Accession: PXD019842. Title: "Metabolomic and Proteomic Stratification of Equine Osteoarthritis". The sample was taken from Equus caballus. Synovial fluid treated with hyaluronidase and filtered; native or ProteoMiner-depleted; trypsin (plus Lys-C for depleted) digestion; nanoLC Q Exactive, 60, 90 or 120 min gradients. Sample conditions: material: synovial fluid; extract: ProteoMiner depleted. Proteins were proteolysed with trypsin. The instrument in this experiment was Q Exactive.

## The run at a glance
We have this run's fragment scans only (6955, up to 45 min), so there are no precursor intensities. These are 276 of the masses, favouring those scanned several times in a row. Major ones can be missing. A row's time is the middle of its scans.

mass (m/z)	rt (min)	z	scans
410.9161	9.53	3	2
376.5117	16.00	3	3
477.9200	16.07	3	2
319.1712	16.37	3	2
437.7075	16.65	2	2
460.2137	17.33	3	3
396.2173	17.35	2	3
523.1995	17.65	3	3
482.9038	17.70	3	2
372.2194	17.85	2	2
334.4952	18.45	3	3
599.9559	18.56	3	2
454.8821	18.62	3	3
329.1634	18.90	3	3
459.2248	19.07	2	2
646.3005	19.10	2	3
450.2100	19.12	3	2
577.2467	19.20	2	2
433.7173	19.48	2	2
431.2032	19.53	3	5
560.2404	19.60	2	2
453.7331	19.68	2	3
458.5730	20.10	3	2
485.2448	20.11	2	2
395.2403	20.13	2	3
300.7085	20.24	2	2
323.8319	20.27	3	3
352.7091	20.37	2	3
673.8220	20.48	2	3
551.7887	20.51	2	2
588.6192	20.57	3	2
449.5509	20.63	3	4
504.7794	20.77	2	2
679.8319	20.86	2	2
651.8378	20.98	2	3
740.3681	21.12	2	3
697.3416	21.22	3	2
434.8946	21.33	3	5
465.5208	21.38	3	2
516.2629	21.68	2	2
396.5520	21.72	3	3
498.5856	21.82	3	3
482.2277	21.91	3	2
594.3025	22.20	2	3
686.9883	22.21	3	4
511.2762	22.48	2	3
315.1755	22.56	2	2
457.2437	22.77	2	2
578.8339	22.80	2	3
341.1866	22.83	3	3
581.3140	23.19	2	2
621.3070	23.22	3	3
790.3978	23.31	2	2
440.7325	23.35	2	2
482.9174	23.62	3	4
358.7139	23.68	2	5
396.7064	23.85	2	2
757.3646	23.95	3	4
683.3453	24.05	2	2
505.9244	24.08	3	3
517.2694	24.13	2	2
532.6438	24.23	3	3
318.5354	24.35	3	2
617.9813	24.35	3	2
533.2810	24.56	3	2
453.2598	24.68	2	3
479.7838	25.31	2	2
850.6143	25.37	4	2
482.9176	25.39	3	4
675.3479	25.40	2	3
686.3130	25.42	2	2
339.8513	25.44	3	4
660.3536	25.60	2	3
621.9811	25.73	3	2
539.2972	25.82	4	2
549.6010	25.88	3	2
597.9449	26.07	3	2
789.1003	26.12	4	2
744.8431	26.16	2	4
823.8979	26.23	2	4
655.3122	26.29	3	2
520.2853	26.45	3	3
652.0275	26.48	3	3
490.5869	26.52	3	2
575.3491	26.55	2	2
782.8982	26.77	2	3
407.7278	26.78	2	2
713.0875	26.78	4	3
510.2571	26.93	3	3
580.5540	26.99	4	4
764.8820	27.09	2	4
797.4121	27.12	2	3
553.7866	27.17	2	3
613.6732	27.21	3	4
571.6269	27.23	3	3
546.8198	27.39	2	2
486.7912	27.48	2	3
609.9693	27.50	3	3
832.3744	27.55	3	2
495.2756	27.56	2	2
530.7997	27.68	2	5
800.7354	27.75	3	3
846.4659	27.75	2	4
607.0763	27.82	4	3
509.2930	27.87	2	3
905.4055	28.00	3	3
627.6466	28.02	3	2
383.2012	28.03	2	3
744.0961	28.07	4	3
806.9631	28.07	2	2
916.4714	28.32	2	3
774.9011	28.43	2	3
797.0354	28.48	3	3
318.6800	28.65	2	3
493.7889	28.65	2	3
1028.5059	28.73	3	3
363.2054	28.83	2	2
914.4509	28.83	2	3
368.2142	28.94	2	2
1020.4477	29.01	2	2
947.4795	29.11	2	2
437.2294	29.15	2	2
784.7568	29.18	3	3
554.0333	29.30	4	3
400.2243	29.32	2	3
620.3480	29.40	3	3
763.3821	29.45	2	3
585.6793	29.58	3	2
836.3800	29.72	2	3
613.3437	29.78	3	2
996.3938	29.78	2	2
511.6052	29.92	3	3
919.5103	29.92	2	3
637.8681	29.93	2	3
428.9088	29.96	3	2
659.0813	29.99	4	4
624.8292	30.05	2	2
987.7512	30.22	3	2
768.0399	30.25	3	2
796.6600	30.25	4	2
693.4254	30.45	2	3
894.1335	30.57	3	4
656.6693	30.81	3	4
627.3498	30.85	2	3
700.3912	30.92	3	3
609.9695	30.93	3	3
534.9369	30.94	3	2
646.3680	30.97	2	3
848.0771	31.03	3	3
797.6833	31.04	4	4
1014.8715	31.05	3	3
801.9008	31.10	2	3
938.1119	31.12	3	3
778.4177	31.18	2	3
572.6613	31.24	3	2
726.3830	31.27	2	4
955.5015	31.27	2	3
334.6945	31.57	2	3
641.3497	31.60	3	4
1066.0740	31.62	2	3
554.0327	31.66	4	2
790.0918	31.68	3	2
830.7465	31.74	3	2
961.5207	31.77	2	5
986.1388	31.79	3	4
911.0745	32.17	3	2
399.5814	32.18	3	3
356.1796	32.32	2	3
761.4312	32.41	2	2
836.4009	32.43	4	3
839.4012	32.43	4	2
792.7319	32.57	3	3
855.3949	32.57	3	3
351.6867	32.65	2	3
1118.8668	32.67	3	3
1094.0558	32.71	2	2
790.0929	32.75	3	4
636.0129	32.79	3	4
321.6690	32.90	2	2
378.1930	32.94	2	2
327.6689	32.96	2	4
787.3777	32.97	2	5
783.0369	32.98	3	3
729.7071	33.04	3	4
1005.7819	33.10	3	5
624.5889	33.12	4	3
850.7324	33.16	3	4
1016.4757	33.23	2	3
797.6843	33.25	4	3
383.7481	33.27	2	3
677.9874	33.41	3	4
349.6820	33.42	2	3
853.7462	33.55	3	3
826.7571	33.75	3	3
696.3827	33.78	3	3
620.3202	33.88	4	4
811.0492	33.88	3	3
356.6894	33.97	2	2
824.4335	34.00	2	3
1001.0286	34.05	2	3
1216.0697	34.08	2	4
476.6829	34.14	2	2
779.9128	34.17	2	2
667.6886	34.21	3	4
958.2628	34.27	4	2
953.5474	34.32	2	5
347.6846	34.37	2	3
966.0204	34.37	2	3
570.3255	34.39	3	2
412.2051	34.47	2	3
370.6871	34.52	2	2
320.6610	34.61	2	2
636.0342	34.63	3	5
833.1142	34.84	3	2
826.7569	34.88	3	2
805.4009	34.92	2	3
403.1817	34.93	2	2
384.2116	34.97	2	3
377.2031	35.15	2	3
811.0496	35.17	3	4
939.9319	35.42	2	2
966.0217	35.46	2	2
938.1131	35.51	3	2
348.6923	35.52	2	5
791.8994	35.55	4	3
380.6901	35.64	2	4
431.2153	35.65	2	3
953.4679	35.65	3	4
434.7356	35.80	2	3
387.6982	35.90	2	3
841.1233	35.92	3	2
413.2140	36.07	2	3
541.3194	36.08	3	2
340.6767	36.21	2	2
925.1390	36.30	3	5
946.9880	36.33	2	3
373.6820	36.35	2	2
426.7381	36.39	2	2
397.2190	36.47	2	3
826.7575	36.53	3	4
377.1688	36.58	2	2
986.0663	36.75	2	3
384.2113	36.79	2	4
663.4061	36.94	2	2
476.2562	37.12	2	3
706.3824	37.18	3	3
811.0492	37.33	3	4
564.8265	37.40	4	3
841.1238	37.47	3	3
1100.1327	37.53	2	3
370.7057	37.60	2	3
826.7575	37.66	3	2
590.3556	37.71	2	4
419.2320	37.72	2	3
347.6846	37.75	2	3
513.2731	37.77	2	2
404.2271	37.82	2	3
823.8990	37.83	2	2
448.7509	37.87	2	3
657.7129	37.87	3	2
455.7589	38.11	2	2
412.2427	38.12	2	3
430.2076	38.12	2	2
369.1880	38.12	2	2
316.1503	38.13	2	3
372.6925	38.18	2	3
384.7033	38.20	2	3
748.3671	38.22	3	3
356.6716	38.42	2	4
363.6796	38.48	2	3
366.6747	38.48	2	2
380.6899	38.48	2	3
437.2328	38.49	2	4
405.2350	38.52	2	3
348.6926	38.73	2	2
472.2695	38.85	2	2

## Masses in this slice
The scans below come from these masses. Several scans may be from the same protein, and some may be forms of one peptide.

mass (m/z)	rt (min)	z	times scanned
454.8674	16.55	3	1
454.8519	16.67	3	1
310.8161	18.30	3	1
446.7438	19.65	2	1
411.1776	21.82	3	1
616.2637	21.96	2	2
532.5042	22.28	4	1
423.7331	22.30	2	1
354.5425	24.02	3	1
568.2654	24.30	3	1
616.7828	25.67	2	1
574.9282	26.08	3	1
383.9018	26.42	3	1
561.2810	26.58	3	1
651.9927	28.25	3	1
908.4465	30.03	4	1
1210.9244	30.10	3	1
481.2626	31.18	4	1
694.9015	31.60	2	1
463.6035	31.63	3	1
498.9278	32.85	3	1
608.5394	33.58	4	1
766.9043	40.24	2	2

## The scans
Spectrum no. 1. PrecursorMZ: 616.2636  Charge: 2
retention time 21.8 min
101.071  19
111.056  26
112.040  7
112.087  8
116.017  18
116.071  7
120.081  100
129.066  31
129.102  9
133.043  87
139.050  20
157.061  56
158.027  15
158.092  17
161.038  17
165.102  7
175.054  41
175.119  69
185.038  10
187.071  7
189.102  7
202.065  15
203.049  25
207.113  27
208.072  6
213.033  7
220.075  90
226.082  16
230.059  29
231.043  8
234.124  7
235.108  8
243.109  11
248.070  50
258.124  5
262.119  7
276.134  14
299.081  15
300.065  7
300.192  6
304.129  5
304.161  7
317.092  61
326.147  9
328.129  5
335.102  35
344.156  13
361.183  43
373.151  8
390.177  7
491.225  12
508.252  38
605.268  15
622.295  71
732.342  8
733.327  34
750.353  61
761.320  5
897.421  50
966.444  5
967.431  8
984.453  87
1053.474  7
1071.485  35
Marked peaks:
120.081: Imm-F
220.075: a2
984.453: y8
133.043: a1
622.295: y5
175.119: y1
750.353: y6
317.092: b3-H2O
897.421: y7
248.070: b2
361.183: y3
508.252: y4
1071.485: y9
335.102: b3
733.327: y6-NH3
230.059: b2-H2O
207.113: SF-CO internal
101.071: Imm-Q
158.092: y1-NH3
605.268: y5-NH3
276.134: FQ internal
344.156: y3-NH3
491.225: y4-NH3
243.109: QN internal
112.087: Imm-R-NH3
235.108: SF internal
967.431: y8-NH3
732.342: y6-H2O
262.119: NF internal
304.161: y2
234.124: NF-CO internal
390.177: FQN internal
187.071: GE internal
1053.474: y9-H2O
966.444: y8-H2O
ID: C(cam)SSFQNFGER
Confidence: confident
From: Albumin (ALB, P35747)

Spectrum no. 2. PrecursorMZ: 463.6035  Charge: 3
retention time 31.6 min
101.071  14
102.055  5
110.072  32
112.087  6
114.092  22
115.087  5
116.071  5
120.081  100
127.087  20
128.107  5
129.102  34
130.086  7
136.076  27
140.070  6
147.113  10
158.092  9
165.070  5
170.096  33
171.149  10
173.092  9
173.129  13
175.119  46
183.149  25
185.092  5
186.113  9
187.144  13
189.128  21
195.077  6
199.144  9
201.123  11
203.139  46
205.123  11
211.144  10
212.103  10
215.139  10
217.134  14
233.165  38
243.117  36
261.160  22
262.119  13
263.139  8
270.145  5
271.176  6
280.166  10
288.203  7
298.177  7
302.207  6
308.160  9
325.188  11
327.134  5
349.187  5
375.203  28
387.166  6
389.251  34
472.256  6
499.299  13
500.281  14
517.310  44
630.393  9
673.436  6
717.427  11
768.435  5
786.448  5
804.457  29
Marked peaks:
120.081: Imm-F
175.119: y1
517.310: y4
233.165: a2
389.251: y3
804.457: y7
375.203: b3
183.149: PL-CO internal
261.160: b2
500.281: y4-NH3
101.071: Imm-Q
173.129: LS-CO internal
499.299: y4-H2O
262.119: FN internal
187.144: TL-CO internal
325.188: NPL internal
717.427: y6
201.123: LS internal
280.166: PLS-H2O internal
212.103: NP internal
211.144: PL internal
215.139: TL internal
158.092: y1-NH3
630.393: y5
288.203: y2
298.177: PLS internal
271.176: y2-NH3
472.256: b4
112.087: Imm-R-NH3
786.448: y7-H2O
ID: LFNPLSSLQTLR
Confidence: confident
From: Carboxypeptidase N subunit 2 (CPN2, A0A9L0SFU2)

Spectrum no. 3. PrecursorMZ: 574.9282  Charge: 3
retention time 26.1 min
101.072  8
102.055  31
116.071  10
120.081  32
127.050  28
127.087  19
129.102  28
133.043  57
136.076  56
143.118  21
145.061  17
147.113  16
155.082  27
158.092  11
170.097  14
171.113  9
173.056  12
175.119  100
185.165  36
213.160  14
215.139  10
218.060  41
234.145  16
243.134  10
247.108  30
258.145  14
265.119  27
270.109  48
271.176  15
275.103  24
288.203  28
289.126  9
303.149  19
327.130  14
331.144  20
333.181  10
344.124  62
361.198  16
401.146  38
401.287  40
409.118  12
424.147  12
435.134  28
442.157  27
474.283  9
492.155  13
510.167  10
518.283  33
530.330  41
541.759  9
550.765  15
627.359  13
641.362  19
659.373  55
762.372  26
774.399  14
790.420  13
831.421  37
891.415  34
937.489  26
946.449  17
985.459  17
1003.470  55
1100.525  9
Marked peaks:
175.119: y1
133.043: Imm-C(cam)
136.076: Imm-Y
1003.470: y9
659.373: y5
270.109: PGD internal
530.330: y4
218.060: C(cam)G internal
401.287: y3
831.421: y7
102.055: a1
435.134: b3-H2O
288.203: y2
442.157: PGDGD internal
265.119: a2
155.082: PG internal
275.103: b2-H2O
143.118: GI-CO internal
331.144: C(cam)GI internal
127.087: PG-CO internal
641.362: y5-H2O
946.449: y8
145.061: GD-CO internal
985.459: y9-H2O
550.765: y10++
271.176: y2-NH3
327.130: PGDG internal
774.399: y6
492.155: b4-H2O
173.056: GD internal
158.092: y1-NH3
243.134: EL internal
215.139: EL-CO internal
510.167: b4
1100.525: y10
171.113: GI internal
541.759: y10-H2O++
ID: EYC(cam)GIPGDGDEELLR
Confidence: confident
From: Protein AMBP (AMBP, A0A5F5PEG5)

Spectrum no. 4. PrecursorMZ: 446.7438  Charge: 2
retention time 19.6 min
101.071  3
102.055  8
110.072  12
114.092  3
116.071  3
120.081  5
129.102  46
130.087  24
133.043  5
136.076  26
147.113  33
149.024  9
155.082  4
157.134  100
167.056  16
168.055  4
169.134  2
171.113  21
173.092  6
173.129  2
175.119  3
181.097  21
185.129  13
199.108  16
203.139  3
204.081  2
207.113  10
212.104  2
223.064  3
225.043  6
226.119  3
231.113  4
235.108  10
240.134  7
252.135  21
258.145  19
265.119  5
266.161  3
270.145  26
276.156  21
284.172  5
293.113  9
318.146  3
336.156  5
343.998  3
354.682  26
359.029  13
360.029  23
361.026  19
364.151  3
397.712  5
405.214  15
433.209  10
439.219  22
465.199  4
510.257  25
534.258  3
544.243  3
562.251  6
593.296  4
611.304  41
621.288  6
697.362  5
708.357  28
Marked peaks:
157.134: a2
129.102: y1-H2O
611.304: y5
147.113: y1
708.357: y6
136.076: Imm-Y
270.145: PTA internal
354.682: y6++
510.257: y4
130.087: y1-NH3
439.219: y3
252.135: PTA-H2O internal
276.156: y2
171.113: PT-CO internal
181.097: PT-H2O internal
258.145: y2-H2O
199.108: PT internal
185.129: b2
433.209: PTAY internal
235.108: AY internal
207.113: AY-CO internal
293.113: YE internal
102.055: Imm-E
173.092: TA internal
562.251: PTAYE internal
336.156: TAY internal
265.119: YE-CO internal
155.082: TA-H2O internal
593.296: y5-H2O
465.199: TAYE internal
364.151: AYE internal
318.146: TAY-H2O internal
ID: ALPTAYEK
Confidence: confident
From: Complement component C9 (C9, P48770)

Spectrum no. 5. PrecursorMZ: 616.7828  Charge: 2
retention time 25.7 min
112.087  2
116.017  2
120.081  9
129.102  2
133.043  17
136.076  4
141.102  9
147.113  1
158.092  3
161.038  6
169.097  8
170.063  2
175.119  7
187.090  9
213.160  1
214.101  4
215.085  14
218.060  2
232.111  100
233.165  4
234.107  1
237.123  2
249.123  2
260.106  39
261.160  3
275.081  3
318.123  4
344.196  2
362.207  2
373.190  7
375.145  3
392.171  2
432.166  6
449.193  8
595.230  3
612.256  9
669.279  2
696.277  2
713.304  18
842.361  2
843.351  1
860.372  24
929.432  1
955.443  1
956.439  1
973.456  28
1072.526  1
Marked peaks:
232.111: a2
260.106: b2
973.456: y8
860.372: y7
713.304: y6
133.043: a1
612.256: y5
120.081: Imm-F
449.193: y4
373.190: b3
175.119: y1
432.166: y4-NH3
233.165: LF-CO internal
318.123: y2-NH3
136.076: Imm-Y
595.230: y5-NH3
158.092: y1-NH3
261.160: LF internal
375.145: y3-NH3
275.081: GGC(cam) internal
842.361: y7-H2O
112.087: Imm-R-NH3
249.123: FT internal
344.196: LFT-H2O internal
362.207: LFT internal
218.060: GC(cam) internal
696.277: y6-NH3
392.171: y3
956.439: y8-H2O isotope
843.351: y7-NH3
955.443: y8-H2O
213.160: VL internal
1072.526: y9
ID: C(cam)VLFTYGGC(cam)R
Confidence: confident
From: Protein AMBP (AMBP, A0A5F5PEG5)

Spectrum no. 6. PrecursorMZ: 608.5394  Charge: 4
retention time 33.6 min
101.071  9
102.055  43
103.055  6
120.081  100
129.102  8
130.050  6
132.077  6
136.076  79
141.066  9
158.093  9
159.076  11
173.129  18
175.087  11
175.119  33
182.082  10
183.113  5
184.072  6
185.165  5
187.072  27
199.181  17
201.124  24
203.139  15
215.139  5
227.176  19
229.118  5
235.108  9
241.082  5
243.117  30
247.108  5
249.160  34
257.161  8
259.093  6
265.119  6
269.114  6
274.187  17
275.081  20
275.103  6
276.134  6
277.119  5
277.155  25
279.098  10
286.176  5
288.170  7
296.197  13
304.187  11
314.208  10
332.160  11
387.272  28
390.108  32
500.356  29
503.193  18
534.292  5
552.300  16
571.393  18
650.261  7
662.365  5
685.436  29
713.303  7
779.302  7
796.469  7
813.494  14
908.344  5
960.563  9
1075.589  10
Marked peaks:
120.081: Imm-F
136.076: Imm-Y
102.055: Imm-E
175.119: y1
390.108: b3
500.356: y4
685.436: y6
387.272: y3
187.072: GE internal
201.124: DL-CO internal
275.081: b2
227.176: LI internal
503.193: b4
571.393: y5
274.187: y2
199.181: LI-CO internal
813.494: y7
159.076: GE-CO internal
279.098: YD internal
1075.589: y9
960.563: y8
101.071: Imm-Q
158.093: y1-NH3
257.161: y2-NH3
650.261: b5
796.469: y7-NH3
779.302: b6
276.134: FQ internal
259.093: EE internal
241.082: EE-H2O internal
277.119: FE internal
908.344: b7
229.118: DL internal
ID: NC(cam)DLFEEVGEYDFQNALIVR
Confidence: confident
From: Albumin (ALB, P35747)

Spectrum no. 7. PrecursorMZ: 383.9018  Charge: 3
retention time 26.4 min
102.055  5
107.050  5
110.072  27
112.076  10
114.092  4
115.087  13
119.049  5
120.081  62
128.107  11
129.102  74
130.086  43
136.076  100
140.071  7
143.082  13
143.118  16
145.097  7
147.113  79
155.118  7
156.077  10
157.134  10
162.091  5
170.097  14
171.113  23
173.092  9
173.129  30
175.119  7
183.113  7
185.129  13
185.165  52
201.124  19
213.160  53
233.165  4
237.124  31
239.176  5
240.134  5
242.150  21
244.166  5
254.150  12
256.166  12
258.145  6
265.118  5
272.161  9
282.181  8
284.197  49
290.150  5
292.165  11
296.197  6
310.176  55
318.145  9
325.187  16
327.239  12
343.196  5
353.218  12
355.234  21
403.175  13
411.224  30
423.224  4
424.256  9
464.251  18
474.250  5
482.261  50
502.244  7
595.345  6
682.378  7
Marked peaks:
136.076: Imm-Y
147.113: y1
129.102: y1-H2O
310.176: y2
213.160: b2
185.165: a2
482.261: y4
284.197: b3
130.086: y1-NH3
237.124: TY-CO internal
173.129: LS-CO internal
411.224: y3
171.113: VA internal
355.234: b4
242.150: VAA internal
201.124: LS internal
464.251: y4-H2O
143.118: VA-CO internal
143.082: AA internal
115.087: AA-CO internal
185.129: AL internal
254.150: ALS-H2O internal
256.166: AAL internal
327.239: a4
292.165: y2-H2O
157.134: AL-CO internal
272.161: ALS internal
173.092: AT internal
682.378: y6
183.113: LS-H2O internal
145.097: AT-CO internal
595.345: y5
343.196: AALS internal
265.118: TY internal
ID: IVAALSIATYK
Confidence: confident
From: SMB domain-containing protein (F6VTD3)

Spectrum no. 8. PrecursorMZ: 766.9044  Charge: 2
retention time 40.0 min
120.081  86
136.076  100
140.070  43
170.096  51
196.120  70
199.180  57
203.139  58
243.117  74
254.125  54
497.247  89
Marked peaks: -
ID: no peptide assigned

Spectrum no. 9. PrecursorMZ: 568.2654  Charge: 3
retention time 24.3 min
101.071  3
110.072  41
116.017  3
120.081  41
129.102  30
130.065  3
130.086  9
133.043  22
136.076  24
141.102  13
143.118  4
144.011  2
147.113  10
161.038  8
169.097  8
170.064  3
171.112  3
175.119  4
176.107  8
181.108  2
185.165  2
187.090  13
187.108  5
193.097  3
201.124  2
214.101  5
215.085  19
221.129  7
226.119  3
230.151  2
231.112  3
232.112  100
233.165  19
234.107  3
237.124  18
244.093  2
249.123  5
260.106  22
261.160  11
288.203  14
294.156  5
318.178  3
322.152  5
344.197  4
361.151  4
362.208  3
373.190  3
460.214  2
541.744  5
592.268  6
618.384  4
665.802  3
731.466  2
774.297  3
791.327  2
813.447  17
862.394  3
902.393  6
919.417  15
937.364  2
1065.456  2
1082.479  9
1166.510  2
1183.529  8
Compared with scan 5, this peptide measures about 470.22 Da heavier. Recurring here: scan 5's b2 and b3. Moved by the same mass: scan 5's y3 to 862.394 (y8 here), y4 to 919.417 (y9 here), y5 to 1082.479 (y10 here), y6 to 1183.529 (y11 here).
Marked peaks:
232.112: a2
120.081: Imm-F
129.102: y1-H2O
136.076: Imm-Y
260.106: b2
133.043: a1
233.165: LF-CO internal
919.417: y9
261.160: LF internal
147.113: y1
1082.479: y10
130.086: y1-NH3
1183.529: y11
221.129: FT-CO internal
592.268: y11++
902.393: y9-NH3
249.123: FT internal
541.744: y10++
344.197: LFT-H2O internal
362.208: LFT internal
665.802: y12++
373.190: b3
231.112: FT-H2O internal
318.178: y3
862.394: y8
1065.456: y10-NH3
460.214: y9++
1166.510: y11-NH3
ID: C(cam)VLFTYGGC(cam)RGNGNK
Confidence: confident
From: Protein AMBP (AMBP, A0A5F5PEG5)

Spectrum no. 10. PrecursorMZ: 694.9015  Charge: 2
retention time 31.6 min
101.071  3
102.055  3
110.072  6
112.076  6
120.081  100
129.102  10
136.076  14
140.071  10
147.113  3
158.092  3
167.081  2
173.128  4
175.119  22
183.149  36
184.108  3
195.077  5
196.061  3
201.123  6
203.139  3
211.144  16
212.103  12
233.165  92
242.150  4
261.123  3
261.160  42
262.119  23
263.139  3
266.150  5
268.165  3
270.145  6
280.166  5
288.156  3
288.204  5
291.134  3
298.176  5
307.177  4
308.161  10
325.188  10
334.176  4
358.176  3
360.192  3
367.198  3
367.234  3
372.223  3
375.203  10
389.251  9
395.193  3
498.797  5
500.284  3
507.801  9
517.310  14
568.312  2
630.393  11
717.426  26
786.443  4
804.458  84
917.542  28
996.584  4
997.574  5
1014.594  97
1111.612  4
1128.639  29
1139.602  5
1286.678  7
The same neutral mass as scan 2, at another charge and at about the same time. Shared peaks include that scan's b3, y1, y2, y3, y4, y5, y6 and y7.
Marked peaks:
120.081: Imm-F
1014.594: y9
233.165: a2
804.458: y7
261.160: b2
183.149: PL-CO internal
1128.639: y10
917.542: y8
717.426: y6
262.119: FN internal
175.119: y1
211.144: PL internal
517.310: y4
212.103: NP internal
630.393: y5
325.188: NPL internal
375.203: b3
389.251: y3
507.801: y9++
270.145: LSS-H2O internal
201.123: LS internal
288.204: y2
298.176: PLS internal
997.574: y9-NH3
498.797: y9-H2O++
280.166: PLS-H2O internal
996.584: y9-H2O
786.443: y7-H2O
173.128: LS-CO internal
1111.612: y10-NH3
242.150: LQ internal
184.108: NP-CO internal
158.092: y1-NH3
288.156: LSS internal
500.284: y4-NH3
372.223: y3-NH3
358.176: b3-NH3
101.071: Imm-Q
568.312: b5-NH3
ID: LFNPLSSLQTLR
Confidence: confident
From: Carboxypeptidase N subunit 2 (CPN2, A0A9L0SFU2)

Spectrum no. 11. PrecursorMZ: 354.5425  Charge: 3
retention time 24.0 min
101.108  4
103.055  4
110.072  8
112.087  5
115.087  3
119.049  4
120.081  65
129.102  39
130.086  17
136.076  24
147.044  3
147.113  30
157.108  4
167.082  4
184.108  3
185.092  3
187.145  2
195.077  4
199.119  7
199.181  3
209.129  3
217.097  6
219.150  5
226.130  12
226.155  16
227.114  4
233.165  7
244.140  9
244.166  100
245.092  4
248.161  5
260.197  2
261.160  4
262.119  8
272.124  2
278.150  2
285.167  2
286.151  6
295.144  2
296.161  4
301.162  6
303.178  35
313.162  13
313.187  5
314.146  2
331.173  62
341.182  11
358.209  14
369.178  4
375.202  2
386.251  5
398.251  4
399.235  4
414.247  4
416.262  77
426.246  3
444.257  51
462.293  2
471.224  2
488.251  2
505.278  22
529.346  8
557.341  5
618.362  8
Marked peaks:
244.166: y2
416.262: a4
120.081: Imm-F
331.173: b3
444.257: b4
129.102: y1-H2O
303.178: a3
147.113: y1
505.278: y4
130.086: y1-NH3
226.155: y2-H2O
358.209: y3
313.162: b3-H2O
226.130: b2-H2O
341.182: y3-NH3
244.140: b2
262.119: FN internal
529.346: a5
618.362: y5
233.165: LF-CO internal
112.087: Imm-R-NH3
557.341: b5
261.160: LF internal
227.114: b2-NH3
101.108: Imm-K
426.246: b4-H2O
314.146: b3-NH3
488.251: y4-NH3
375.202: LFN internal
ID: RSSLLFNPK
Confidence: confident
From: Clusterin (CLU, Q29482)

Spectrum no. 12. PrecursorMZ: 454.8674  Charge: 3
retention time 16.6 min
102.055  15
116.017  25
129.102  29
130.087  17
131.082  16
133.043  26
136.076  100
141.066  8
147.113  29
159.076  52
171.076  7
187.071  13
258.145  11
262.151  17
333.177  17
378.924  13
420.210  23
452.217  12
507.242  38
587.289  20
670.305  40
Marked peaks:
136.076: Imm-Y
159.076: b2
670.305: y6
507.242: y5
147.113: y1
129.102: y1-H2O
133.043: Imm-C(cam)
420.210: y4
333.177: y3
130.087: y1-NH3
131.082: a2
102.055: Imm-E
187.071: GE internal
258.145: y2-H2O
141.066: b2-H2O
ID: ASTSSC(cam)VYSSGEK
Confidence: confident
From: Complement component 4 binding protein alpha (C4BPA, A0A3Q2HVB6)

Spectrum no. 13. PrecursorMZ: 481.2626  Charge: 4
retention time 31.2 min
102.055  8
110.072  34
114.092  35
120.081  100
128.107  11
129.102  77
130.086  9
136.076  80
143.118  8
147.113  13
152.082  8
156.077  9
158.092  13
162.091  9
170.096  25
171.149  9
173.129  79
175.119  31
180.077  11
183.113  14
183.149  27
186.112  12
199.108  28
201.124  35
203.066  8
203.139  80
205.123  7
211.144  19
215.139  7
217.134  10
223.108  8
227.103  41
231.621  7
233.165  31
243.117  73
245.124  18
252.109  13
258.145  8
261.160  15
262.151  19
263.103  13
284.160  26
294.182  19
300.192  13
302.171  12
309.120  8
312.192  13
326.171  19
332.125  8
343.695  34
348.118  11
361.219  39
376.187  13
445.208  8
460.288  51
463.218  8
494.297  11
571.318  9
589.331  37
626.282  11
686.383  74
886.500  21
Marked peaks:
120.081: Imm-F
136.076: Imm-Y
173.129: TV-CO internal
686.383: y6
460.288: y4
227.103: PE internal
361.219: y3
589.331: y5
201.124: TV internal
343.695: y6++
233.165: a2
175.119: y1
199.108: PE-CO internal
183.149: PI-CO internal
284.160: TVT-H2O internal
886.500: y8
262.151: y2
294.182: PIT-H2O internal
326.171: VPE internal
211.144: PI internal
245.124: y2-NH3
261.160: b2
183.113: TV-H2O internal
263.103: FD internal
300.192: VTV internal
312.192: PIT internal
158.092: y1-NH3
376.187: b3
302.171: TVT internal
626.282: b5
571.318: y5-H2O
102.055: Imm-E
203.066: DS internal
445.208: b4-H2O
463.218: b4
215.139: IT internal
ID: LFDSYPITVTVPEVVSR
Confidence: confident
From: Clusterin (CLU, Q29482)

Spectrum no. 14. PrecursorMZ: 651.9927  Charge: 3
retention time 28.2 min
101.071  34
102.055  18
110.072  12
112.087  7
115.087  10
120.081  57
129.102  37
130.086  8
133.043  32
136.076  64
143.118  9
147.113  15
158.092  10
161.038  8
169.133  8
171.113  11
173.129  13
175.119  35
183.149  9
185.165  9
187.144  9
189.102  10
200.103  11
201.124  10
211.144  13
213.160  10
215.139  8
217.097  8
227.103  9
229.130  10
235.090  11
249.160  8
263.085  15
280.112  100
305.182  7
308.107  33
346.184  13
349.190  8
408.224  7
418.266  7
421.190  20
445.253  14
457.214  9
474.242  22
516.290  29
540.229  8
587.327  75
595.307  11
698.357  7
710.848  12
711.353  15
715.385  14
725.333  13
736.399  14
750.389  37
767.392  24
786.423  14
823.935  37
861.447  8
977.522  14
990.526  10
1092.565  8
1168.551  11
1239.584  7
Marked peaks:
280.112: a2
587.327: y6
120.081: Imm-F
823.935: y15++
175.119: y1
101.071: Imm-Q
308.107: b2
133.043: a1
516.290: y5
767.392: y14++
421.190: b3
102.055: Imm-E
711.353: y13++ isotope
715.385: y7
786.423: y8
445.253: y4
173.129: LS-CO internal
710.848: y13++
1168.551: b9
200.103: AQ internal
158.092: y1-NH3
229.130: y2-NH3
201.124: LS internal
698.357: y7-NH3
1239.584: b10
112.087: Imm-R-NH3
ID: C(cam)FLLSRDFEAQAAAQAR
Confidence: confident
From: C-type lectin domain family 11 member A (CLEC11A, A0A9L0TE40)
Probable co-eluting peptide: IPPVNTNLENLYLQGNR, charge 3, m/z 652.35; its peaks: b2 211.144, y3 346.184, y4 474.242, b7 736.399, y6 750.389, y8 977.522, b10 1092.565

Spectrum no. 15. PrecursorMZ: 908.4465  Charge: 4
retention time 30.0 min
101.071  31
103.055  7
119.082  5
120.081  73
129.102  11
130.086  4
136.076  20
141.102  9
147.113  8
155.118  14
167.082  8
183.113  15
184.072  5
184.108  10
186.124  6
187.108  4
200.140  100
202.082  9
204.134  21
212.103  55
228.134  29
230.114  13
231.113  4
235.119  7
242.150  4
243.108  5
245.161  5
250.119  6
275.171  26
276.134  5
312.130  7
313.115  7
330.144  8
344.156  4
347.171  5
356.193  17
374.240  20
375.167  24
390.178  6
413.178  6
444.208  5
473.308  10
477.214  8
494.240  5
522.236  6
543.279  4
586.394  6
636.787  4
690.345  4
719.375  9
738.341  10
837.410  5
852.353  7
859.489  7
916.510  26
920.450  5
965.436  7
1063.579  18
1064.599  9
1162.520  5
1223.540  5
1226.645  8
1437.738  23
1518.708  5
Marked peaks:
200.140: a2
120.081: Imm-F
212.103: PN internal
101.071: Imm-Q
228.134: b2
275.171: y3
916.510: y10
375.167: NYP internal
1437.738: y14
204.134: y2
374.240: y4
136.076: Imm-Y
1063.579: y11
356.193: b3
230.114: TQ internal
129.102: y1-H2O
473.308: y5
184.108: PN-CO internal
202.082: NS internal
719.375: y14++
147.113: y1
330.144: QNS internal
1226.645: y12
859.489: y9
235.119: PH internal
312.130: QNS-H2O internal
186.124: y2-H2O
522.236: FNYP internal
586.394: y6
390.178: QFN internal
184.072: NS-H2O internal
276.134: QF internal
243.108: QN internal
444.208: DVTQ internal
242.150: IQ internal
187.108: y2-NH3
344.156: TQN internal
130.086: y1-NH3
ID: NIQFNYPHTSVTDVTQNSFPNYFGGSEIVVAGK
Confidence: fairly confident
From: Inter-alpha-trypsin inhibitor heavy chain 2 (ITIH2, F7DAF6)

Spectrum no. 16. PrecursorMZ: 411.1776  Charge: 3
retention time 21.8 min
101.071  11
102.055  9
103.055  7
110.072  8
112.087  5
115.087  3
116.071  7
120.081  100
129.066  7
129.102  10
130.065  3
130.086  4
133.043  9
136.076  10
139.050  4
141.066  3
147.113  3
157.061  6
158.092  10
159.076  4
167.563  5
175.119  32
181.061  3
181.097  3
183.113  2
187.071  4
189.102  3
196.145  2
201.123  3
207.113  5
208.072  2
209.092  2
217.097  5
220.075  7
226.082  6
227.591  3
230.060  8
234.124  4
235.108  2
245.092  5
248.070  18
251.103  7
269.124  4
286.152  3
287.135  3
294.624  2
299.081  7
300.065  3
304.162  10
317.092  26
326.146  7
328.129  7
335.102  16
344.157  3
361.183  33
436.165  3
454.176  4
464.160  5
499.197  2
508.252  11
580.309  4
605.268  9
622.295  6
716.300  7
The same neutral mass as scan 1, at another charge and at about the same time. Shared peaks include that scan's b2, b3, y1, y2, y3, y4 and y5.
Marked peaks:
120.081: Imm-F
361.183: y3
175.119: y1
317.092: b3-H2O
248.070: b2
335.102: b3
508.252: y4
101.071: Imm-Q
304.162: y2
158.092: y1-NH3
133.043: a1
102.055: Imm-E
605.268: y5-NH3
230.060: b2-H2O
220.075: a2
622.295: y5
464.160: b4-H2O
112.087: Imm-R-NH3
207.113: SF-CO internal
217.097: SF-H2O internal
159.076: GE-CO internal
187.071: GE internal
344.157: y3-NH3
287.135: y2-NH3
181.097: y3++
286.152: y2-H2O
235.108: SF internal
ID: C(cam)SSFQNFGER
Confidence: confident
From: Albumin (ALB, P35747)

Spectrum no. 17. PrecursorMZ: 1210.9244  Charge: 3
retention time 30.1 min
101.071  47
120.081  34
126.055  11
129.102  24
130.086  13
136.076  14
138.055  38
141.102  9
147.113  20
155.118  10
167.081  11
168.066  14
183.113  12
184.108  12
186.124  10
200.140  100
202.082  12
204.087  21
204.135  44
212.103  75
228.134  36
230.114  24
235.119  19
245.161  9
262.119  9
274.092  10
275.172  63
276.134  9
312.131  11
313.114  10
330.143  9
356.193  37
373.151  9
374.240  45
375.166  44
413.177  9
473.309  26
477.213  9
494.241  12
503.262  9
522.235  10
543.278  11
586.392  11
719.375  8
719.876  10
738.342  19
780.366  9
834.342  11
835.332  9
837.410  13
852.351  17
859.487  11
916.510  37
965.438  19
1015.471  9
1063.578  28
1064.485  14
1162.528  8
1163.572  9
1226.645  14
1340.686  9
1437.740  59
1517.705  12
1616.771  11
The same neutral mass as scan 15, in a different charge state and at about the same time. Recurring here: scan 15's y5, y6, y9, y10, y11, y12, y14 and y14++.
Marked peaks:
200.140: a2
212.103: PN internal
275.172: y3
1437.740: y14
101.071: Imm-Q
374.240: y4
375.166: NYP internal
204.135: y2
916.510: y10
356.193: b3
228.134: b2
120.081: Imm-F
1063.578: y11
473.309: y5
129.102: y1-H2O
230.114: TQ internal
147.113: y1
235.119: PH internal
136.076: Imm-Y
1226.645: y12
130.086: y1-NH3
202.082: NS internal
184.108: PN-CO internal
1517.705: b13
859.487: y9
312.131: QNS-H2O internal
1616.771: b14
586.392: y6
186.124: y2-H2O
522.235: FNYP internal
719.876: y14++ isotope
477.213: QNSF internal
503.262: b4
276.134: QF internal
780.366: b6
262.119: FN internal
1340.686: y13
330.143: QNS internal
1015.471: b18-NH3++
719.375: y14++
ID: NIQFNYPHTSVTDVTQNSFPNYFGGSEIVVAGK
Confidence: confident
From: Inter-alpha-trypsin inhibitor heavy chain 2 (ITIH2, F7DAF6)

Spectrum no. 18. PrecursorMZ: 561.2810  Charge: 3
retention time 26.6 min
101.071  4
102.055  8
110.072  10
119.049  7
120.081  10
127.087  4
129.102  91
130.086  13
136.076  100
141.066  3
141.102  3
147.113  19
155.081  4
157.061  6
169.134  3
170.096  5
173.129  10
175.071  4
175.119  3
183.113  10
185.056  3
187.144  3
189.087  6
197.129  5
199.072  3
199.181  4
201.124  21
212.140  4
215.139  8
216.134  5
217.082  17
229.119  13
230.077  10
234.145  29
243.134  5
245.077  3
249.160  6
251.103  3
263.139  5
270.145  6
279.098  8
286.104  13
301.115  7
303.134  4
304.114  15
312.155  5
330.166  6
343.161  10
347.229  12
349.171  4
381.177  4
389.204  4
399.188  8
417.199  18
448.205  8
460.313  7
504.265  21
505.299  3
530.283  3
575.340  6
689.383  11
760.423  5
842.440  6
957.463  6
Marked peaks:
136.076: Imm-Y
129.102: y1-H2O
234.145: y2
201.124: b2
147.113: y1
417.199: b4
217.082: SE internal
304.114: SSE internal
130.086: y1-NH3
286.104: SSE-H2O internal
229.119: DL internal
347.229: y3
689.383: y6
230.077: DN internal
183.113: b2-H2O
173.129: a2
343.161: NDL internal
399.188: b4-H2O
215.139: EL-CO internal
102.055: Imm-E
279.098: YD internal
460.313: y4
301.115: DNA internal
270.145: b3-H2O
330.166: SEL internal
157.061: SS-H2O internal
575.340: y5
189.087: SE-CO internal
216.134: y2-H2O
243.134: EL internal
312.155: SEL-H2O internal
760.423: y7
175.071: SS internal
389.204: a4
199.072: SE-H2O internal
530.283: b5
251.103: YD-CO internal
ID: ISSELYDNANDLLSK
Confidence: confident
From: Complement C8 alpha chain (C8A, A0A5F5PQS3)

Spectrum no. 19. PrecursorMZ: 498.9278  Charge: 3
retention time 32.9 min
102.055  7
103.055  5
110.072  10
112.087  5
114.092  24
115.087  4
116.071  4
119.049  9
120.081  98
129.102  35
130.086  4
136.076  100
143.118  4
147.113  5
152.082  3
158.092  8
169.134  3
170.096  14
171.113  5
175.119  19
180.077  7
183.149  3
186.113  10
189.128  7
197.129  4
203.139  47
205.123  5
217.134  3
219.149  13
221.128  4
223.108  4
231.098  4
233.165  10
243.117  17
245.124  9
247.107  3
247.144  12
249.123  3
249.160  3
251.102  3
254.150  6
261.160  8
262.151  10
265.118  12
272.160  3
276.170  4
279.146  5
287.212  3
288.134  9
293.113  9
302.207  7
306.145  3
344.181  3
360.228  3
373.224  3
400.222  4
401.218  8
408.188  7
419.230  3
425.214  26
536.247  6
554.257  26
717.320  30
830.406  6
Marked peaks:
136.076: Imm-Y
120.081: Imm-F
717.320: y5
554.257: y4
425.214: y3
175.119: y1
219.149: a2
265.118: YE-CO internal
247.144: b2
233.165: FL-CO internal
262.151: y2
245.124: y2-NH3
293.113: YE internal
288.134: GTF-H2O internal
158.092: y1-NH3
261.160: FL internal
408.188: y3-NH3
102.055: Imm-E
536.247: y4-H2O
830.406: y6
254.150: LGT-H2O internal
112.087: Imm-R-NH3
171.113: LG internal
223.108: YS-CO internal
143.118: LG-CO internal
221.128: TF-CO internal
249.123: TF internal
306.145: GTF internal
251.102: YS internal
360.228: b3
272.160: LGT internal
419.230: FLGT internal
ID: VFLGTFLYEYSR
Confidence: confident
From: Albumin (ALB, P35747)

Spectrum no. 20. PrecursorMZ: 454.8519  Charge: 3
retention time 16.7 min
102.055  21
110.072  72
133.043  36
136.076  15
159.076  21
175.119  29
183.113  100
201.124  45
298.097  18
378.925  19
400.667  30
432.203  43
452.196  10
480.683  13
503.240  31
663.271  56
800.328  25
Marked peaks:
110.072: Imm-H
663.271: y5
201.124: a2
432.203: y3
133.043: Imm-C(cam)
503.240: y4
400.667: y6++
175.119: y1
800.328: y6
102.055: a1
298.097: C(cam)H internal
480.683: y7++
ID: EVSSC(cam)HC(cam)APC(cam)R
Confidence: confident
From: Complement component C8 beta chain (C8B, A0A3Q2LBD1)

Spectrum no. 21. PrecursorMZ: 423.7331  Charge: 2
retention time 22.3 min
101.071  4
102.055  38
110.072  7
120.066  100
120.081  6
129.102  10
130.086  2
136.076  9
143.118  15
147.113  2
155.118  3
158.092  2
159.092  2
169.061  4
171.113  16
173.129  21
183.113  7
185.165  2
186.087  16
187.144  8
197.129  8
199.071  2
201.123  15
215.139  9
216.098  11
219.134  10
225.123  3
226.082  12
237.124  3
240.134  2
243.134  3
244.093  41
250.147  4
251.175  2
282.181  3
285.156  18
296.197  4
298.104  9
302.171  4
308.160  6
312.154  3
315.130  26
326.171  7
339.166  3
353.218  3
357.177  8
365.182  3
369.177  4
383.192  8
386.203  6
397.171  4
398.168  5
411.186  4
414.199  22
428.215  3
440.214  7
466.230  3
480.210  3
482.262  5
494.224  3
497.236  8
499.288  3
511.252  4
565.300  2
Marked peaks:
120.066: y1
244.093: NE internal
102.055: y1-H2O
315.130: ANE internal
414.199: b4
285.156: b3
186.087: AN internal
171.113: b2
143.118: a2
201.123: y2-H2O
226.082: NE-H2O internal
216.098: NE-CO internal
219.134: y2
215.139: IT internal
197.129: IT-H2O internal
187.144: IT-CO internal
357.177: NEI internal
386.203: a4
302.171: y3-H2O
397.171: b4-NH3
225.123: EI-H2O internal
339.166: NEI-H2O internal
428.215: ANEI internal
243.134: EI internal
158.092: AN-CO internal
ID: VANEITVT
Confidence: confident
From: Lumican (LUM, A0A9L0T021)

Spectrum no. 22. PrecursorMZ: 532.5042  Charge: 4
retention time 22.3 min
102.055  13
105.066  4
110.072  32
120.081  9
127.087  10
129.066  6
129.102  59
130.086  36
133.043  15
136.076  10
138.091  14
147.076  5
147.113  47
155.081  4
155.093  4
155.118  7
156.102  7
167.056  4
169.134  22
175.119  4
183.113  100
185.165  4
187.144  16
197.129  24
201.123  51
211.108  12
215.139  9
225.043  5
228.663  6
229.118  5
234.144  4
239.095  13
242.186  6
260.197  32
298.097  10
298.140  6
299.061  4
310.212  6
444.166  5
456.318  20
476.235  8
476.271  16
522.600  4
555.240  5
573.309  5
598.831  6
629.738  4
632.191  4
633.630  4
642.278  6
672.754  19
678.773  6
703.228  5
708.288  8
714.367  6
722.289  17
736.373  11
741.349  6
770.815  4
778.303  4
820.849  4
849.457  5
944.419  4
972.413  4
Marked peaks:
129.102: y1-H2O
201.123: a2
147.113: y1
130.086: y1-NH3
260.197: y2
110.072: Imm-H
456.318: y4
133.043: Imm-C(cam)
102.055: a1
211.108: b2-H2O
298.140: b3-H2O
598.831: y11++
228.663: y4++
714.367: y13++
242.186: y2-H2O
310.212: PVL internal
642.278: PC(cam)RGNG internal
229.118: b2
633.630: y17+++
ID: EVSSC(cam)HC(cam)APC(cam)RGNGVPVLK
Confidence: fairly confident
From: Complement component C8 beta chain (C8B, A0A3Q2LBD1)

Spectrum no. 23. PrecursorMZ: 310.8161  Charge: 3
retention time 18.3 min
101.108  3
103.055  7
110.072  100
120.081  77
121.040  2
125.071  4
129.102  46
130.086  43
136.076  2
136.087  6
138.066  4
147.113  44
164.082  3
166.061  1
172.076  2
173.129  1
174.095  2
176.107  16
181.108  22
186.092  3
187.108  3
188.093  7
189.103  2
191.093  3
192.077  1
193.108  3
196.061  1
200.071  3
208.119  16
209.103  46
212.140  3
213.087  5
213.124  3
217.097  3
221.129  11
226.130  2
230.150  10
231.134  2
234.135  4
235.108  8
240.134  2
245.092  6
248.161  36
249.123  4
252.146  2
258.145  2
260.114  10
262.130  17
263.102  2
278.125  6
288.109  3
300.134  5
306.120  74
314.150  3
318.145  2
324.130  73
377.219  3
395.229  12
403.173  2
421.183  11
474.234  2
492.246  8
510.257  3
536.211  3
Marked peaks:
110.072: Imm-H
120.081: Imm-F
306.120: b3-H2O
324.130: b3
209.103: b2
129.102: y1-H2O
147.113: y1
130.086: y1-NH3
248.161: y2
181.108: a2
395.229: y3
421.183: b4
221.129: FT-CO internal
230.150: y2-H2O
235.108: DF-CO internal
492.246: y4-H2O
213.087: DP internal
249.123: FT internal
536.211: b5
101.108: Imm-K
510.257: y4
191.093: b2-H2O
377.219: y3-H2O
403.173: b4-H2O
263.102: DF internal
231.134: y2-NH3
ID: HADPDFTK
Confidence: confident
From: Inter-alpha-trypsin inhibitor heavy chain 2 (ITIH2, F7DAF6)

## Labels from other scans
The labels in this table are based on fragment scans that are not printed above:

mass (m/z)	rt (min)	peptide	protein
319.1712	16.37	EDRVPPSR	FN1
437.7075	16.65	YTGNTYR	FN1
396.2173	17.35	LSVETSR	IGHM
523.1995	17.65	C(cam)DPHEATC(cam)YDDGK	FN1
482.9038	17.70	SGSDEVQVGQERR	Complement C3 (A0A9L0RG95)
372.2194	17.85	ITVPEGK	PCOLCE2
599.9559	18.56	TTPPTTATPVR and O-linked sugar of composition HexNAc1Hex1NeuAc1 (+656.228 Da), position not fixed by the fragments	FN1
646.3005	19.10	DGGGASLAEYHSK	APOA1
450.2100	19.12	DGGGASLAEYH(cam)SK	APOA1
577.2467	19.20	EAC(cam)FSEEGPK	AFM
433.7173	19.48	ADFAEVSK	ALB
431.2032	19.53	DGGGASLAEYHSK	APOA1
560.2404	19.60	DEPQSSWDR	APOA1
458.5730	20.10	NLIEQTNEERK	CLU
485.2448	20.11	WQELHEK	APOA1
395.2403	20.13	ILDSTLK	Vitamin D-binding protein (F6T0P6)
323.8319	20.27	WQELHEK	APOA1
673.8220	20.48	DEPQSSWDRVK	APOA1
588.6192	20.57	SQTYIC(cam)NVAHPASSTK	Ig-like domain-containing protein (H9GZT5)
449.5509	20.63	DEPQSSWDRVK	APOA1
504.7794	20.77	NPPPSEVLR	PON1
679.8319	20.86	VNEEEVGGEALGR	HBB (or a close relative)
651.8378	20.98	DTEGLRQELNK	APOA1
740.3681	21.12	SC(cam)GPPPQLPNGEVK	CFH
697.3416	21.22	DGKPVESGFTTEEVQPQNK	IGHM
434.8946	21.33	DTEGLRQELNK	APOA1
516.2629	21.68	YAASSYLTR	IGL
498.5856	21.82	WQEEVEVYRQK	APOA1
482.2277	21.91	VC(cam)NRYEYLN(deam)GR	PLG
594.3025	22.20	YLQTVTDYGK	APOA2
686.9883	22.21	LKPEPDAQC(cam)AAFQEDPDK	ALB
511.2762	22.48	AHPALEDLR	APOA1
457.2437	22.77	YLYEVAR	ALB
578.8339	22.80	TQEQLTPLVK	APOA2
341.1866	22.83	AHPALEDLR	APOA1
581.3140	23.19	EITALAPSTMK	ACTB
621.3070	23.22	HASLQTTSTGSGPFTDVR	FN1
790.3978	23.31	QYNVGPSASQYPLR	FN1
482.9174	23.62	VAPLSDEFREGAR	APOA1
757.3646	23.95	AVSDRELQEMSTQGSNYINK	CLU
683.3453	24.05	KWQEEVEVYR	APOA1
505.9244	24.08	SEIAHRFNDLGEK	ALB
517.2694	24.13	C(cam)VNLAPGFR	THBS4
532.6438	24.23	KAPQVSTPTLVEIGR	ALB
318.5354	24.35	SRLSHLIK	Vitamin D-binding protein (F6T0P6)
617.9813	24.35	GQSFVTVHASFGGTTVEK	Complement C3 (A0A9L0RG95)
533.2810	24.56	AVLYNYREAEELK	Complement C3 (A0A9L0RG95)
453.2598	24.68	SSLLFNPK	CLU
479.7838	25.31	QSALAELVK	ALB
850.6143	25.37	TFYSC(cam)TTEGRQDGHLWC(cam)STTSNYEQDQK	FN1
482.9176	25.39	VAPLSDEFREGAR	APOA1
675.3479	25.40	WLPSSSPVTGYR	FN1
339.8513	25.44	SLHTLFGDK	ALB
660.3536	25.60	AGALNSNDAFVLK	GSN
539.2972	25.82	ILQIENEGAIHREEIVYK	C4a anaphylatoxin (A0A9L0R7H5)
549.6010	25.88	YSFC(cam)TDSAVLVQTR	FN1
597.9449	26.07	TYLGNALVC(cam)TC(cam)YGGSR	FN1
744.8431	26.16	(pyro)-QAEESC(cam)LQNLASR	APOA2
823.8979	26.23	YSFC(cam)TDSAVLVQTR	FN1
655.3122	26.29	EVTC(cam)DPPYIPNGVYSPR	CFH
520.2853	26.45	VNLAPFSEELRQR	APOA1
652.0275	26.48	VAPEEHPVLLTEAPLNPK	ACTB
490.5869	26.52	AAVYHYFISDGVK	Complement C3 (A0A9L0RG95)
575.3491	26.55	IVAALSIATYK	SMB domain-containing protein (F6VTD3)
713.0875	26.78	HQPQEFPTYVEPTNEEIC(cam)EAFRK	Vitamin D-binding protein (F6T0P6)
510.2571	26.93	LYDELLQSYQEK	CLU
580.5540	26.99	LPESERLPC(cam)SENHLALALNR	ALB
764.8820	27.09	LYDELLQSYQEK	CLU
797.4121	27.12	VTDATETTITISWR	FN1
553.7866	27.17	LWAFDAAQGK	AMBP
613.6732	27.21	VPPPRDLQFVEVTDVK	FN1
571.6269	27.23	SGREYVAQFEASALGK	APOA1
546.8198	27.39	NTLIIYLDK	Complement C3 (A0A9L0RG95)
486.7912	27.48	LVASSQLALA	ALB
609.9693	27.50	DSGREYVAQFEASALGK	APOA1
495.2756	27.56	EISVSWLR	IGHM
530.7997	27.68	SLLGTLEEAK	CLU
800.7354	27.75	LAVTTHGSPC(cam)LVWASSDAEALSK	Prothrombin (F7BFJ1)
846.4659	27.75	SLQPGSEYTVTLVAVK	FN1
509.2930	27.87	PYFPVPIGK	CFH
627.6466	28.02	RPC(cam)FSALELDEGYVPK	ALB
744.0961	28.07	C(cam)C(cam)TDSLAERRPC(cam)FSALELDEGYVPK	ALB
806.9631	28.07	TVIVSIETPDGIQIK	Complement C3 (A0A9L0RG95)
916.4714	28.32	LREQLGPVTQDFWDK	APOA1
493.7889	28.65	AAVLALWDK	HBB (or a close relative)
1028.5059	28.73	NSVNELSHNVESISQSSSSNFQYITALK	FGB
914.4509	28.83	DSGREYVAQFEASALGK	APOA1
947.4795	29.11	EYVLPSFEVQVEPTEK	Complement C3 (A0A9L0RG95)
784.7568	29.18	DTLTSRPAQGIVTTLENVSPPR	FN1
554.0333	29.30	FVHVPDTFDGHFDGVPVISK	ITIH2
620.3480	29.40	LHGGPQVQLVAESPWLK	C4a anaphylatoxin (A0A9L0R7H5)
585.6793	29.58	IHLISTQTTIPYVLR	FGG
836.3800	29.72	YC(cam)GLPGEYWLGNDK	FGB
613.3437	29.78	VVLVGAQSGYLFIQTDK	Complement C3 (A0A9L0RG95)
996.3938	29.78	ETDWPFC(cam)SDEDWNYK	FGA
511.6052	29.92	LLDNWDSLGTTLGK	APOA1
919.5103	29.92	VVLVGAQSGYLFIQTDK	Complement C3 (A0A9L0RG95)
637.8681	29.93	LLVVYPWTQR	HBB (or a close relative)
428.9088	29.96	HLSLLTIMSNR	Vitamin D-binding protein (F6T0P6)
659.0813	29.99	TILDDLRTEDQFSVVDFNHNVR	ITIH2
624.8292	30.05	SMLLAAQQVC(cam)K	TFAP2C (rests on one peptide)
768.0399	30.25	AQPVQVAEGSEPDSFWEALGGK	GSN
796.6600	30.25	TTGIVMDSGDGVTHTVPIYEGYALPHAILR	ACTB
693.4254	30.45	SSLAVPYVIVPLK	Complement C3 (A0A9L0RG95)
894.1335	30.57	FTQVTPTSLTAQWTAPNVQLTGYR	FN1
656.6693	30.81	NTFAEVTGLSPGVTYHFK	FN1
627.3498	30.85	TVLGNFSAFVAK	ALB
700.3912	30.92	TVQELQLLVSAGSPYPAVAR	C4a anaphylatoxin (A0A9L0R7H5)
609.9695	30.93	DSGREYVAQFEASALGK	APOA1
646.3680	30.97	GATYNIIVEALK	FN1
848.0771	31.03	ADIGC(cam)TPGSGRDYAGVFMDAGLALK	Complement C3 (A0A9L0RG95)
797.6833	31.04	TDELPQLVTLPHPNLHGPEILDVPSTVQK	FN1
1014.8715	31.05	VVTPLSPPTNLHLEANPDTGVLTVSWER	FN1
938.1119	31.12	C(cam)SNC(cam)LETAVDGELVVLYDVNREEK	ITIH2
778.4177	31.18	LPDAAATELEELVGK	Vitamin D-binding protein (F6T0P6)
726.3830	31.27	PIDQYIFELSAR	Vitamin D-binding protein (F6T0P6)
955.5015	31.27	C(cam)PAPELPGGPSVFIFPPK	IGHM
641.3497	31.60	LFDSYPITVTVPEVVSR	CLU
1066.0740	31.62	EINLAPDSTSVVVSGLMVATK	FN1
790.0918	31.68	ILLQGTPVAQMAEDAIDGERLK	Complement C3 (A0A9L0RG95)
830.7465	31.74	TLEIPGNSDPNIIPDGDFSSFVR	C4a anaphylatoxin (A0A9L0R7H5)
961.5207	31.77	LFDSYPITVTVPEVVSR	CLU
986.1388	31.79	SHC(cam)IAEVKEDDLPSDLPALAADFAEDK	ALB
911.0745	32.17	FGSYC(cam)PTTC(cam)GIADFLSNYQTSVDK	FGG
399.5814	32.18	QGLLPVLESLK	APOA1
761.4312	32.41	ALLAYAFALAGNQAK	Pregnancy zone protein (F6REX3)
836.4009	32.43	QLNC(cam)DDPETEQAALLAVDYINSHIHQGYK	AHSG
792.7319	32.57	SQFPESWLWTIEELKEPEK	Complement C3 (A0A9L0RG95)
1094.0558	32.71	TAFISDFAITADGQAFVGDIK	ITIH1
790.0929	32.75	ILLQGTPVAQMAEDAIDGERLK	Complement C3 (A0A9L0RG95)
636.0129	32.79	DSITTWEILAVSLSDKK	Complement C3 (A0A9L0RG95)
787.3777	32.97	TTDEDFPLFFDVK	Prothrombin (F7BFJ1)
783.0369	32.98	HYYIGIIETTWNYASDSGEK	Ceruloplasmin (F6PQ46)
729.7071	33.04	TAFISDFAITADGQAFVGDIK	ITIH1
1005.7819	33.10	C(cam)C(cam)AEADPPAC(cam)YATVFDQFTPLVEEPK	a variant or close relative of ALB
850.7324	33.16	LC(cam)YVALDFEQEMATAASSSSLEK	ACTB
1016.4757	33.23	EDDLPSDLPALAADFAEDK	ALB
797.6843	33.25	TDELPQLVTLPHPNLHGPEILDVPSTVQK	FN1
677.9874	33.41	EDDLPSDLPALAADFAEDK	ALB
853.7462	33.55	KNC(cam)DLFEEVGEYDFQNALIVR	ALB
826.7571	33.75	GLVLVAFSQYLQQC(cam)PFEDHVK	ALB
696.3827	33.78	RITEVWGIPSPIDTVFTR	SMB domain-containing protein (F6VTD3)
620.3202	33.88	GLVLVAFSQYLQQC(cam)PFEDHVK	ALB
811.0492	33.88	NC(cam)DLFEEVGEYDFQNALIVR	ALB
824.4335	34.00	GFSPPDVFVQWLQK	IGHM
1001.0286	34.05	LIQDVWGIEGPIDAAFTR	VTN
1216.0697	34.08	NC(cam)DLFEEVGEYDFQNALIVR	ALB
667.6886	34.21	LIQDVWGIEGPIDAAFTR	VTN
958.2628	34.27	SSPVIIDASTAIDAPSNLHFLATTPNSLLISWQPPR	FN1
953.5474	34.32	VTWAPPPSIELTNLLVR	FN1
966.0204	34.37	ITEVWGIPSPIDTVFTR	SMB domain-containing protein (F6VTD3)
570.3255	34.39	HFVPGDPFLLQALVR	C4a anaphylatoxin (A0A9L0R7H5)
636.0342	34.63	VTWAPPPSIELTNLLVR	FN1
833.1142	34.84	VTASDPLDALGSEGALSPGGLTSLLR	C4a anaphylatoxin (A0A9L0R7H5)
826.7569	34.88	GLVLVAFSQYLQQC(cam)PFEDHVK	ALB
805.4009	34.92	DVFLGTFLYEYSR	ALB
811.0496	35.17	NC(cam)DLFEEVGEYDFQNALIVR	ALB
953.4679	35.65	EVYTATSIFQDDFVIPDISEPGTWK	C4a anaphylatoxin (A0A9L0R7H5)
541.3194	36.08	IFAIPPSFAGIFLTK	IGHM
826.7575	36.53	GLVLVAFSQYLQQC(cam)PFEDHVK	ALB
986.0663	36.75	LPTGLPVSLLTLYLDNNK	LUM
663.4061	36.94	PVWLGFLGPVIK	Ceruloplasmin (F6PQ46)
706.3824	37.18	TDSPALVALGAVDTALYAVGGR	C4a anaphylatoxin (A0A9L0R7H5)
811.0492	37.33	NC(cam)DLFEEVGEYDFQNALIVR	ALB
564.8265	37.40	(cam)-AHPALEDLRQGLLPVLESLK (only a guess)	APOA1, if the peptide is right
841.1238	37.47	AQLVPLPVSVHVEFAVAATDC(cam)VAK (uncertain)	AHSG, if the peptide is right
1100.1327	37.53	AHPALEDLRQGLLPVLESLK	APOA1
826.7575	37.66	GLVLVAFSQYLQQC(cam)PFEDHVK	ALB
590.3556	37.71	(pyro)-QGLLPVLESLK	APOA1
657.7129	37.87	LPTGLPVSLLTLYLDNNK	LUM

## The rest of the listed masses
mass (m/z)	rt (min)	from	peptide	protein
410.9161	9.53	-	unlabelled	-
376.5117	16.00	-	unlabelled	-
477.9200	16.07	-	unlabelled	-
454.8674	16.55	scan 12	ASTSSC(cam)VYSSGEK	C4BPA
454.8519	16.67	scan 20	EVSSC(cam)HC(cam)APC(cam)R	C8B
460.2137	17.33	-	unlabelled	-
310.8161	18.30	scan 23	HADPDFTK	ITIH2
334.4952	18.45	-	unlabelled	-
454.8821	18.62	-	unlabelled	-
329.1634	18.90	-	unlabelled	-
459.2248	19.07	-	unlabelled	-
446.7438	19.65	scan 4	ALPTAYEK	C9
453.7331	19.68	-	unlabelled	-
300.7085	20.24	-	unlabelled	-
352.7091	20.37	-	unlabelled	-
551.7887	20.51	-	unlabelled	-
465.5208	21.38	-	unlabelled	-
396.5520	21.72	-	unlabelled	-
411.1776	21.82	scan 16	C(cam)SSFQNFGER	ALB
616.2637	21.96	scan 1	C(cam)SSFQNFGER	ALB
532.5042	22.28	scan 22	EVSSC(cam)HC(cam)APC(cam)RGNGVPVLK	C8B
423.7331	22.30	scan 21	VANEITVT	LUM
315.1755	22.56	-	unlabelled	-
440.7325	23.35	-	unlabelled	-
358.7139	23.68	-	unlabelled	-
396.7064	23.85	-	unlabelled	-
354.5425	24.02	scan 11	RSSLLFNPK	CLU
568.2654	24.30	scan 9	C(cam)VLFTYGGC(cam)RGNGNK	AMBP
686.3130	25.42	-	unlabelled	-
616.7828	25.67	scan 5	C(cam)VLFTYGGC(cam)R	AMBP
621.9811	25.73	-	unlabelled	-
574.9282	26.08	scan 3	EYC(cam)GIPGDGDEELLR	AMBP
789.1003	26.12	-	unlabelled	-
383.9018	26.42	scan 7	IVAALSIATYK	SMB domain-containing protein (F6VTD3)
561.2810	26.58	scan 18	ISSELYDNANDLLSK	C8A
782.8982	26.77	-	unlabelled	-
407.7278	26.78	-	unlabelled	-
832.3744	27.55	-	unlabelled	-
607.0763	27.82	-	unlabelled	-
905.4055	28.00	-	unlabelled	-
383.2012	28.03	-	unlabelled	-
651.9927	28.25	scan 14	C(cam)FLLSRDFEAQAAAQAR	CLEC11A
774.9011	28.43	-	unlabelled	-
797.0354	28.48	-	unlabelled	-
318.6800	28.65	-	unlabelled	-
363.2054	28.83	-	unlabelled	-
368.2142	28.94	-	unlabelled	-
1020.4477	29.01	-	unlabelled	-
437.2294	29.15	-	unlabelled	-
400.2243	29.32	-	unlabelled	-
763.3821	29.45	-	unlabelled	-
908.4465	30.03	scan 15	NIQFNYPHTSVTDVTQNSFPNYFGGSEIVVAGK	ITIH2
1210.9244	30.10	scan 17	NIQFNYPHTSVTDVTQNSFPNYFGGSEIVVAGK	ITIH2
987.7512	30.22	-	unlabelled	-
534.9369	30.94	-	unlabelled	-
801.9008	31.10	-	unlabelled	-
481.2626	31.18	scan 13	LFDSYPITVTVPEVVSR	CLU
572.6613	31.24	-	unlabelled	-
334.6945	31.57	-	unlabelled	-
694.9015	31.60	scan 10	LFNPLSSLQTLR	CPN2
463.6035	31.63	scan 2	LFNPLSSLQTLR	CPN2
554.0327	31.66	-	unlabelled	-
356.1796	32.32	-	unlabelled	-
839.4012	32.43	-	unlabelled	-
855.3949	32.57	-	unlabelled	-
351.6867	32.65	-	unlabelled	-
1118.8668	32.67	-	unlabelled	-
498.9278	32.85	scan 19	VFLGTFLYEYSR	ALB
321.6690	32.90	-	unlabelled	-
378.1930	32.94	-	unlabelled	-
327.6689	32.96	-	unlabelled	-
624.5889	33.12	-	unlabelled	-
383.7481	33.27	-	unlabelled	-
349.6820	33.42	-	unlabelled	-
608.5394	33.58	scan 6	NC(cam)DLFEEVGEYDFQNALIVR	ALB
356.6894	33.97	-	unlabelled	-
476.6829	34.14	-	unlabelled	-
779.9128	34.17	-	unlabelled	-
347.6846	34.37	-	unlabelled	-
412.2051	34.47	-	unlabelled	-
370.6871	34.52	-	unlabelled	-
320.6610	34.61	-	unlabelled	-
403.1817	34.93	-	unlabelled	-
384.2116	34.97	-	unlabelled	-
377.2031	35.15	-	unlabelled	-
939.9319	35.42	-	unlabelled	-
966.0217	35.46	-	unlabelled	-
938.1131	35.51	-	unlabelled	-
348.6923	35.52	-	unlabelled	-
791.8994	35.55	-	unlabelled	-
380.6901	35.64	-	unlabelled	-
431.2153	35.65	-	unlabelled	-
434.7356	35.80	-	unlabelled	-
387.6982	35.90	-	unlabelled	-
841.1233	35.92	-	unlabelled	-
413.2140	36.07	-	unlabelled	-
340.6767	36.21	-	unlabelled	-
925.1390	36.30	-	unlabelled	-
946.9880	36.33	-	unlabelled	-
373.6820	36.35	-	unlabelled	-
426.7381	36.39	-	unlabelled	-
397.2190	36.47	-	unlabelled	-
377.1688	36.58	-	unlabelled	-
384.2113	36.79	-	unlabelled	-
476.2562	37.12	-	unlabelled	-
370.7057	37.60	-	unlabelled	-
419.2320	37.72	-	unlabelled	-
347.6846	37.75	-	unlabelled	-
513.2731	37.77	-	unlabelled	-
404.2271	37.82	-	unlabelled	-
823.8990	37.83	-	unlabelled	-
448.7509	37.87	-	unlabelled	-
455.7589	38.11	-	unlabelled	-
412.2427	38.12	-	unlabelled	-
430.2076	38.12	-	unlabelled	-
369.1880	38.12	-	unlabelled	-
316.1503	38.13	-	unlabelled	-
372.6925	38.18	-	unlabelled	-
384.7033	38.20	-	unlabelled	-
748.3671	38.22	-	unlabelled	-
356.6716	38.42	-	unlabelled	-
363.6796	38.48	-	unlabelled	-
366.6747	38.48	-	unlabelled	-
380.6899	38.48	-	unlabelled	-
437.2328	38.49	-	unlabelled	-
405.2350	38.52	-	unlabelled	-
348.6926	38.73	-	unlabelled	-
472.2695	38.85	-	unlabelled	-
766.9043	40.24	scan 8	unlabelled	-

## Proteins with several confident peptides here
- Scans 1, 6, 16 and 19: 3 peptides of Albumin (ALB, P35747). These scans cover residues 223-232, 348-359 and 414-433 of its 607 residues.
- Scans 3, 5 and 9: 3 peptides of Protein AMBP (AMBP, A0A5F5PEG5). These scans cover residues 312-326 and 335-349 of its 352 residues.
- Scans 11 and 13: 2 peptides of Clusterin (CLU, Q29482). These scans cover residues 214-222 and 409-425 of its 449 residues.
- Scans 15, 17 and 23: 2 peptides of Inter-alpha-trypsin inhibitor heavy chain 2 (ITIH2, F7DAF6). These scans cover residues 500-532 and 574-581 of its 946 residues.
- Scans 20 and 22: 2 peptides of Complement component C8 beta chain (C8B, A0A3Q2LBD1). These scans cover residues 499-517 of its 590 residues.